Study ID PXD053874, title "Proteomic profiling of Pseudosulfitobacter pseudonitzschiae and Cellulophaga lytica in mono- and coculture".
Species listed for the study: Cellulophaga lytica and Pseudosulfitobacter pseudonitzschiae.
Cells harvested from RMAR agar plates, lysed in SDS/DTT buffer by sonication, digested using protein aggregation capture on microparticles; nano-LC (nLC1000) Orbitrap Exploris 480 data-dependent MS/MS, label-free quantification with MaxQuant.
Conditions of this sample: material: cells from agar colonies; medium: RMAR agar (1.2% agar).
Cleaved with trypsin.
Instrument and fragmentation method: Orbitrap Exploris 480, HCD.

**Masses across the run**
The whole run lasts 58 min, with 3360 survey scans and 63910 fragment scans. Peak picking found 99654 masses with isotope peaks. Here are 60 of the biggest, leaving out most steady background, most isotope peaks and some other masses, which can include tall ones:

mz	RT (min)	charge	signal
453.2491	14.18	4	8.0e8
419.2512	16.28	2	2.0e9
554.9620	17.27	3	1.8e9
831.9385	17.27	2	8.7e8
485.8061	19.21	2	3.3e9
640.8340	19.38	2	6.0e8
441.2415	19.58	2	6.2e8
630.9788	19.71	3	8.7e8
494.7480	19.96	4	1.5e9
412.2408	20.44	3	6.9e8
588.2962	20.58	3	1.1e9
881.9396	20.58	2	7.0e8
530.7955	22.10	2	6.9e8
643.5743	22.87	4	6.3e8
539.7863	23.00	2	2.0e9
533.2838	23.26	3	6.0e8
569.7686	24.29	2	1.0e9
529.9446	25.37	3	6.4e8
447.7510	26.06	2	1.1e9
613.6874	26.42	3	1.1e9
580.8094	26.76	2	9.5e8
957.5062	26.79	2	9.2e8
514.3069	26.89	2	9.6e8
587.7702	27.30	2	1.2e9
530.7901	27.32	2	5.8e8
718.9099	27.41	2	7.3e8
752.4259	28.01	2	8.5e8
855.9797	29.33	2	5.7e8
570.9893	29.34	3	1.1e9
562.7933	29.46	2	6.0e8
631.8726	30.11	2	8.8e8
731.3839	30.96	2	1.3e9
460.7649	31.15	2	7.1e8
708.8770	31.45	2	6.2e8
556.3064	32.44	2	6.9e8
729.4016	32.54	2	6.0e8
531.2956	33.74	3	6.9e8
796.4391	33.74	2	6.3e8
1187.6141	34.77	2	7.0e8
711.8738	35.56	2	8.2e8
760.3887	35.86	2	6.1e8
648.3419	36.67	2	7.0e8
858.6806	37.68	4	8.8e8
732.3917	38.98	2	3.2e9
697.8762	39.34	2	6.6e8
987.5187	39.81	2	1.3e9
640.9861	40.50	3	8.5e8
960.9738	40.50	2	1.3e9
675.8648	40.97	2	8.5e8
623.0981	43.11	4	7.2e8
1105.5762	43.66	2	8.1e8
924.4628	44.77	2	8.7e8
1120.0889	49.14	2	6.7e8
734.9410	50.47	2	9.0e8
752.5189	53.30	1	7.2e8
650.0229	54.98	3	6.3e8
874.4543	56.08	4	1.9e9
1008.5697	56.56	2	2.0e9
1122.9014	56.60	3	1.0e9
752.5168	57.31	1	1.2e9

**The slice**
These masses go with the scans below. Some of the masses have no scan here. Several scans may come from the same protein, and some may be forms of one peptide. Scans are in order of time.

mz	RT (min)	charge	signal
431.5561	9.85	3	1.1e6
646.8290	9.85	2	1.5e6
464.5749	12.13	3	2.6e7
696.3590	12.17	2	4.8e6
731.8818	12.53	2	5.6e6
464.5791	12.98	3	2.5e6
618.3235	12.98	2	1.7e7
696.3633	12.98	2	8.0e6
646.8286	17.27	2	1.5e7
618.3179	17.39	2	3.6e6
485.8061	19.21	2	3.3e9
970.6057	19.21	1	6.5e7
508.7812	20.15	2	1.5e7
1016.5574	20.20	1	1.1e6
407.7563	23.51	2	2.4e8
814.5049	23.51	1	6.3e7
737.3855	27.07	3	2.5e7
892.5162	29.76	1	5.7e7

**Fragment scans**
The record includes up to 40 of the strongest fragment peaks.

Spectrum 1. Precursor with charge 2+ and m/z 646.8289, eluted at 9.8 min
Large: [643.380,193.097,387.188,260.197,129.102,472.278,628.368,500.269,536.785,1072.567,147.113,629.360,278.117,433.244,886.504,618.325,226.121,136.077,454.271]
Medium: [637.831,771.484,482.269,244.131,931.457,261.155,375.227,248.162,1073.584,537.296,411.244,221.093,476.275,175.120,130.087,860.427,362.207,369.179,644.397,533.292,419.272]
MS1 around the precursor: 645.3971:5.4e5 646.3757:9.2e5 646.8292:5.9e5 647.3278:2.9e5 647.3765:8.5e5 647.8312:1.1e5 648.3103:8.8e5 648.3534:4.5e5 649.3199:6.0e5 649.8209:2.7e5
Proposed sequence: GYGEDKPIATNK
Probability correct: 0.99
Fragment matches:
y6: 643.380
a2: 193.097
y1-18: 129.102
y10^2: 536.785
y10: 1072.567
y1: 147.113
b3: 278.117
y4: 433.244
y8: 886.504
y11^2: 618.325
imm(Y): 136.077
int DKPI: 454.271
precursor-18^2: 637.831
y7: 771.484
y2-17: 244.131
b9: 931.457
y2: 261.155
b2: 221.093
y1-17: 130.087
b8: 860.427
y3: 362.207

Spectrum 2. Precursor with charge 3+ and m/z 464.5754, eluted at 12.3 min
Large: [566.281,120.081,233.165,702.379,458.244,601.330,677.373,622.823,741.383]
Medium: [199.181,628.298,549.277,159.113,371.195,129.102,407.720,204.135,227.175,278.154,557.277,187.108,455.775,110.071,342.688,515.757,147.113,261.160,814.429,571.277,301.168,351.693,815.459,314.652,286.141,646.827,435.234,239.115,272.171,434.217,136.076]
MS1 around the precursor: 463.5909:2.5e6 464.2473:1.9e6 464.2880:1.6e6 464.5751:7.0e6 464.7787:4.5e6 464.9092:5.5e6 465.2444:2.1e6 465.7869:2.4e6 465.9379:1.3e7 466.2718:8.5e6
Proposed sequence: no reliable match

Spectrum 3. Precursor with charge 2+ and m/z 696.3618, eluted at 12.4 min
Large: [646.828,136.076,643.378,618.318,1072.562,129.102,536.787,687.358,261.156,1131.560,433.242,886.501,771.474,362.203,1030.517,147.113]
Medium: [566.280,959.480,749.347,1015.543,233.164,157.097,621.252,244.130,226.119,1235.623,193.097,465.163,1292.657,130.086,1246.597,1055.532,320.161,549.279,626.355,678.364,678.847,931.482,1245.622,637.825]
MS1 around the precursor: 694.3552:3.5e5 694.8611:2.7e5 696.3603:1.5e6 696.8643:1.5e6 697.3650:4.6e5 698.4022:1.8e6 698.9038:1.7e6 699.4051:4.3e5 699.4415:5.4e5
Compared with scan 1, the neutral mass is about 99.07 Da heavier. The peaks in common include that scan's y3, y4, y6, y7, y8, y10, y10^2 and y11^2. Shifted by that mass: scan 1's b2 to 320.161 (b3 here), b8 to 959.480 (b9 here), b9 to 1030.517 (b10 here).
Proposed sequence: VGYGEDKPIATNK
Probability correct: 0.99
Fragment matches:
y12^2: 646.828
imm(Y): 136.076
y6: 643.378
y11^2: 618.318
y10: 1072.562
a2: 129.102
y10^2: 536.787
precursor-18^2: 687.358
y2: 261.156
b11: 1131.560
y4: 433.242
y8: 886.501
y7: 771.474
y3: 362.203
b10: 1030.517
y1: 147.113
b11^2: 566.280
b9: 959.480
b7: 749.347
y9: 1015.543
b2: 157.097
b6: 621.252
y2-17: 244.130
y11: 1235.623
int YGED: 465.163
y12: 1292.657
y1-17: 130.086
y10-17: 1055.532
b3: 320.161
y6-17: 626.355
b12: 1245.622
y12-18^2: 637.825

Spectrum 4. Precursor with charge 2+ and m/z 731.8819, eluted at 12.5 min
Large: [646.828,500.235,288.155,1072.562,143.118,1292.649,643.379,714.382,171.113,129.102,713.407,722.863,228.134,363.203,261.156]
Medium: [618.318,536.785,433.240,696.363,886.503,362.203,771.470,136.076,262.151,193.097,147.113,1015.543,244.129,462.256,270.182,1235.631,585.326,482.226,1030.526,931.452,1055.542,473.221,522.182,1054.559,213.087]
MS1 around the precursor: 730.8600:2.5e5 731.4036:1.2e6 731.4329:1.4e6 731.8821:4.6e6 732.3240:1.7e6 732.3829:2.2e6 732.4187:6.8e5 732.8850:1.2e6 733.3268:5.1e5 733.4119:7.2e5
Against scan 3, the neutral mass is about 71.04 Da heavier. The peaks in common include that scan's y8, y9, y10, y10^2, y11, y11^2, y12 and y12^2. Moved by the same mass: that scan's b2 to 228.134 (b3 here), b9 to 1030.526 (b10 here).
Proposed sequence: AVGYGEDKPIATNK
Probability correct: 0.99
Fragment matches:
y12^2: 646.828
y10: 1072.562
a2: 143.118
y12: 1292.649
y6: 643.379
b2: 171.113
y1-18: 129.102
b3: 228.134
y2: 261.156
y11^2: 618.318
y10^2: 536.785
y4: 433.240
y13^2: 696.363
y8: 886.503
y3: 362.203
y7: 771.470
imm(Y): 136.076
y1: 147.113
y9: 1015.543
y2-17: 244.129
y11: 1235.631
b10: 1030.526
y10-17: 1055.542
y10-18: 1054.559

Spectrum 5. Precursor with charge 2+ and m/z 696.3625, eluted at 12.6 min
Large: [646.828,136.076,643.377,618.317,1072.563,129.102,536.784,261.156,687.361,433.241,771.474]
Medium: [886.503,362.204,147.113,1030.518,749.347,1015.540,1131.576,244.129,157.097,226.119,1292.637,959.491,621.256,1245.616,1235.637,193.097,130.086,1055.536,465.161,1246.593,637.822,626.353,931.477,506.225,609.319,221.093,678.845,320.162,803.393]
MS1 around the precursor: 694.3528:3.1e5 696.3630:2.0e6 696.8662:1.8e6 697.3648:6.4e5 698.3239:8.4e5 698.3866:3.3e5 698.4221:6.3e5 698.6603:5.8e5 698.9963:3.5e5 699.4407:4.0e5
Same precursor as scan 3 and at about the same time. Recurring here: that scan's y8, y9, y10, y10^2, y11, y11^2, y12 and y12^2.
Proposed sequence: VGYGEDKPIATNK
Probability correct: 0.99
Fragment matches:
y12^2: 646.828
imm(Y): 136.076
y6: 643.377
y11^2: 618.317
y10: 1072.563
a2: 129.102
y10^2: 536.784
y2: 261.156
precursor-18^2: 687.361
y4: 433.241
y7: 771.474
y8: 886.503
y3: 362.204
y1: 147.113
b10: 1030.518
b7: 749.347
y9: 1015.540
b11: 1131.576
y2-17: 244.129
b2: 157.097
y12: 1292.637
b9: 959.491
b6: 621.256
b12: 1245.616
y11: 1235.637
int GY-28: 193.097
y1-17: 130.086
y10-17: 1055.536
int YGED: 465.161
y12-18^2: 637.822
y6-17: 626.353
b5: 506.225
int GY: 221.093
b3: 320.162

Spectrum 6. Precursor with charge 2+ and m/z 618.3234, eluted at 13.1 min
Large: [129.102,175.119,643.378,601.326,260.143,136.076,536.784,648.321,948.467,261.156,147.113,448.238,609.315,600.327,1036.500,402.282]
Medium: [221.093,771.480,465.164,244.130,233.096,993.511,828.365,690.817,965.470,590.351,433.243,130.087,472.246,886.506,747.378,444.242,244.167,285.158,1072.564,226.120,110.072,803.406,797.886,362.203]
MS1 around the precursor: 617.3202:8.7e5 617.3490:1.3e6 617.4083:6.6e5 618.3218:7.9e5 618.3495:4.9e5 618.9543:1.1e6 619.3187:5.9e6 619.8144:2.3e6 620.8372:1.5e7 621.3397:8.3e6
Against scan 1, the neutral mass is about 57.01 Da lighter. Shared peaks include scan 1's y2, y3, y4, y6, y7, y8, y10 and y10^2. Moved by the same mass: that scan's b8 to 803.406 (b7 here).
Proposed sequence: YGEDKPIATNK
Probability correct: 0.90
Fragment matches:
y1-18: 129.102
y6: 643.378
imm(Y): 136.076
y10^2: 536.784
y2: 261.156
y1: 147.113
precursor-18^2: 609.315
b2: 221.093
y7: 771.480
b4: 465.164
y2-17: 244.130
y4: 433.243
y1-17: 130.087
y8: 886.506
y10: 1072.564
b7: 803.406
y3: 362.203

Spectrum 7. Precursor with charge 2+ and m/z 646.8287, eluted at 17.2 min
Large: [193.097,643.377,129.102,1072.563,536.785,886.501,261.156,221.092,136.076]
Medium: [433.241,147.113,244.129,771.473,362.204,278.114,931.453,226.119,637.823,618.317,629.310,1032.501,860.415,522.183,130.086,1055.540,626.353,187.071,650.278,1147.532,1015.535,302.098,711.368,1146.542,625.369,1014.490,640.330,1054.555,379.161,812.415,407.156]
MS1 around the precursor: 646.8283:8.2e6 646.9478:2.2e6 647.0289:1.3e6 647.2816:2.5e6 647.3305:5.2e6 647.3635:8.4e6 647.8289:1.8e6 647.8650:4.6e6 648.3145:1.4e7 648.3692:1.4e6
The same precursor as scan 1, but 7 min later. Recurring here: that scan's y3, y4, y6, y7, y8, y10, y10^2 and y11^2.
Proposed sequence: GYGEDKPIATNK
Probability correct: 0.99
Fragment matches:
a2: 193.097
y6: 643.377
y1-18: 129.102
y10: 1072.563
y10^2: 536.785
y8: 886.501
y2: 261.156
b2: 221.092
imm(Y): 136.076
y4: 433.241
y1: 147.113
y2-17: 244.129
y7: 771.473
y3: 362.204
b3: 278.114
b9: 931.453
precursor-18^2: 637.823
y11^2: 618.317
b10: 1032.501
b8: 860.415
b5: 522.183
y1-17: 130.086
y10-17: 1055.540
y6-17: 626.353
int GE: 187.071
b6: 650.278
y9: 1015.535
int GED: 302.098
b11: 1146.542
y6-18: 625.369
b10-18: 1014.490
y10-18: 1054.555
a4: 379.161
b4: 407.156

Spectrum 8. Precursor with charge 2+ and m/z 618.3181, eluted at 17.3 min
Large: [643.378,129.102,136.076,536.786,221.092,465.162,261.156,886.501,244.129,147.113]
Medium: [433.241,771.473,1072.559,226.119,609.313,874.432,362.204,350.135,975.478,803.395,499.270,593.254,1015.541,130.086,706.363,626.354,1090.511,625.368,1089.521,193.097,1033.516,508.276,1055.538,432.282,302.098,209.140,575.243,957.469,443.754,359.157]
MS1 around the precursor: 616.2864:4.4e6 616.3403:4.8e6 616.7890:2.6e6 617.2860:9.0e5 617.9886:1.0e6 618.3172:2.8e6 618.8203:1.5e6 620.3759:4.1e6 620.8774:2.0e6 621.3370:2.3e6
The same precursor as scan 6, but 4 min later. Recurring here: scan 6's y2, y3, y4, y6, y7, y8, y10 and y10^2.
Proposed sequence: YGEDKPIATNK
Probability correct: 0.99
Fragment matches:
y6: 643.378
y1-18: 129.102
imm(Y): 136.076
y10^2: 536.786
b2: 221.092
b4: 465.162
y2: 261.156
y8: 886.501
y2-17: 244.129
y1: 147.113
y4: 433.241
y7: 771.473
y10: 1072.559
precursor-18^2: 609.313
b8: 874.432
y3: 362.204
b3: 350.135
b9: 975.478
b7: 803.395
y9-18^2: 499.270
b5: 593.254
y9: 1015.541
y1-17: 130.086
y6-17: 626.354
y6-18: 625.368
b10: 1089.521
a2: 193.097
y9^2: 508.276
y10-17: 1055.538
int GED: 302.098
b5-18: 575.243
b9-18: 957.469
y8^2: 443.754

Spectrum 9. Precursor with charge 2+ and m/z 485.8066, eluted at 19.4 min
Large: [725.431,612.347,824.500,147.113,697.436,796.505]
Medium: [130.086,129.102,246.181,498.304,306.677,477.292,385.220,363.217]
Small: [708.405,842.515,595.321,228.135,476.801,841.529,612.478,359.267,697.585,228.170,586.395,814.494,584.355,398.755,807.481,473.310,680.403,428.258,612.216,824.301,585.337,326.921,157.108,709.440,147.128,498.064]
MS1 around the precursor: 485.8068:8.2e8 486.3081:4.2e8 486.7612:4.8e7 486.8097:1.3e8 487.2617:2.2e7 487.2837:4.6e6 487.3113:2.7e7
Proposed sequence: RVEINLVK
Probability correct: 0.99
Fragment matches:
b6: 725.431
b5: 612.347
b7: 824.500
y1: 147.113
a6: 697.436
a7: 796.505
y1-17: 130.086
y1-18: 129.102
y2: 246.181
b4: 498.304
b5^2: 306.677
precursor-17^2: 477.292
b3: 385.220
b6^2: 363.217
b6-17: 708.405
b5-17: 595.321
int IN: 228.135
precursor-18^2: 476.801
y3: 359.267
y2-18: 228.170
y5: 586.395
a5: 584.355
y7-18^2: 398.755
b7-17: 807.481
y4: 473.310

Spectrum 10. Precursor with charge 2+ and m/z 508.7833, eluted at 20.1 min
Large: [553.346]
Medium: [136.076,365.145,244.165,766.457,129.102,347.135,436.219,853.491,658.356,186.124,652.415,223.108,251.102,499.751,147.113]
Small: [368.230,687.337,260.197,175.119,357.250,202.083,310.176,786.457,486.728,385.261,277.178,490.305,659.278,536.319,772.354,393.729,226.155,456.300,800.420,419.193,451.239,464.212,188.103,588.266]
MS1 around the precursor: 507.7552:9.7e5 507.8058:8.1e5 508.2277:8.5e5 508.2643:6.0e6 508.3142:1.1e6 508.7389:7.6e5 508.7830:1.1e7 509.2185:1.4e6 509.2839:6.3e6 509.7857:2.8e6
Proposed sequence: YSNVPAPLR
Probability correct: 0.99
Fragment matches:
y5: 553.346
imm(Y): 136.076
b3: 365.145
y7: 766.457
b3-18: 347.135
a4: 436.219
y8: 853.491
y6: 652.415
a2: 223.108
b2: 251.102
y3-17: 368.230
y1: 175.119
int SN: 202.083
y5^2: 277.178
y5-17: 536.319
b4: 464.212

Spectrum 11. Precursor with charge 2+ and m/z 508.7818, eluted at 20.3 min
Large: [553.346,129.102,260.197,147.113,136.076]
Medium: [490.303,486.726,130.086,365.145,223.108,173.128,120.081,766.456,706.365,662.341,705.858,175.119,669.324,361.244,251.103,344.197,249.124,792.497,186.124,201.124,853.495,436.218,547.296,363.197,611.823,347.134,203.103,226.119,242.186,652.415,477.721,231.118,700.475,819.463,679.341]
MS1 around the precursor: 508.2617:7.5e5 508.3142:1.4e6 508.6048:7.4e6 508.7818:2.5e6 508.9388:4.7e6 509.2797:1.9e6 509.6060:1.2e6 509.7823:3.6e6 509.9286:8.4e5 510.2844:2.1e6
The same precursor as scan 10 and at about the same time. Recurring here: scan 10's b2, b3, y1, y5, y6, y7 and y8.
Proposed sequence: YSNVPAPLR
Probability correct: 0.99
Fragment matches:
y5: 553.346
imm(Y): 136.076
b3: 365.145
a2: 223.108
y7: 766.456
y1: 175.119
b2: 251.103
y8: 853.495
b3-18: 347.134
y6: 652.415

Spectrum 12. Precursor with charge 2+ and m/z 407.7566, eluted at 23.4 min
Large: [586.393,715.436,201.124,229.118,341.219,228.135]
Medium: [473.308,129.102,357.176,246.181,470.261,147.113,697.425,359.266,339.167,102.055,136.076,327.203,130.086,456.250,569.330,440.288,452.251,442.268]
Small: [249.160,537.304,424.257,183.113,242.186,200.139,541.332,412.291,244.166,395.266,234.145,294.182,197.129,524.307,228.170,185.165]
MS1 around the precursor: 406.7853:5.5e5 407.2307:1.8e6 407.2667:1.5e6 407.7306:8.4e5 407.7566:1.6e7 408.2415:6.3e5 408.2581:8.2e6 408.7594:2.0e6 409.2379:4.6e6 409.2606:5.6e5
Against scan 9, the neutral mass is about 156.10 Da lighter. Recurring here: that scan's y1, y2, y3, y4 and y5. Shifted by that mass: that scan's b3 to 229.118 (b2 here), b5 to 456.250 (b4 here), b6 to 569.330 (b5 here).
Proposed sequence: VEINLVK
Probability correct: 0.98
Fragment matches:
y5: 586.393
y6: 715.436
a2: 201.124
b2: 229.118
int INL: 341.219
int IN: 228.135
y4: 473.308
y1-18: 129.102
int EIN: 357.176
y2: 246.181
int EINL: 470.261
y1: 147.113
y6-18: 697.425
y3: 359.266
int EIN-18: 339.167
imm(E): 102.055
int NLV: 327.203
y1-17: 130.086
b4: 456.250
b5: 569.330
int INLV: 440.288
int IN-28: 200.139
a5: 541.332
y2-18: 228.170

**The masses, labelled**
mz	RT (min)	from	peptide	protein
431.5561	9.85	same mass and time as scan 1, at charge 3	GYGEDKPIATNK	OmpA/MotB domain protein (F0RGP2)
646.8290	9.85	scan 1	GYGEDKPIATNK	OmpA/MotB domain protein (F0RGP2)
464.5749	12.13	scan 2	no label	-
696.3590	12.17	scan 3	VGYGEDKPIATNK	OmpA/MotB domain protein (F0RGP2)
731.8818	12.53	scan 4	AVGYGEDKPIATNK	OmpA/MotB domain protein (F0RGP2)
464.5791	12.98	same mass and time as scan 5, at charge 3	VGYGEDKPIATNK	OmpA/MotB domain protein (F0RGP2)
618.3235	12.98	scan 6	YGEDKPIATNK	OmpA/MotB domain protein (F0RGP2)
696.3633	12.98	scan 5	VGYGEDKPIATNK	OmpA/MotB domain protein (F0RGP2)
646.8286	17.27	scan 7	GYGEDKPIATNK	OmpA/MotB domain protein (F0RGP2)
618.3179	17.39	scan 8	YGEDKPIATNK	OmpA/MotB domain protein (F0RGP2)
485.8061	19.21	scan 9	RVEINLVK	OmpA/MotB domain protein (F0RGP2)
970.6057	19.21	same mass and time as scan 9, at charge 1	RVEINLVK	OmpA/MotB domain protein (F0RGP2)
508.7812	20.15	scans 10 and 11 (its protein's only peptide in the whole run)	YSNVPAPLR	nqrE (rests on one peptide)
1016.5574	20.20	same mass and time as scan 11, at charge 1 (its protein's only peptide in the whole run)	YSNVPAPLR	nqrE (rests on one peptide)
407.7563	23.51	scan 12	VEINLVK	OmpA/MotB domain protein (F0RGP2)
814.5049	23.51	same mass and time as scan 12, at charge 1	VEINLVK	OmpA/MotB domain protein (F0RGP2)
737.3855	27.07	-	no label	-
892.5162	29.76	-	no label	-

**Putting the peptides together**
- Scans 1, 3, 4, 5, 6, 7, 8, 9 and 12: 6 peptides of OmpA/MotB domain protein (Celly_1243, F0RGP2). These scans cover residues 422-435 and 445-452 of its 452 residues.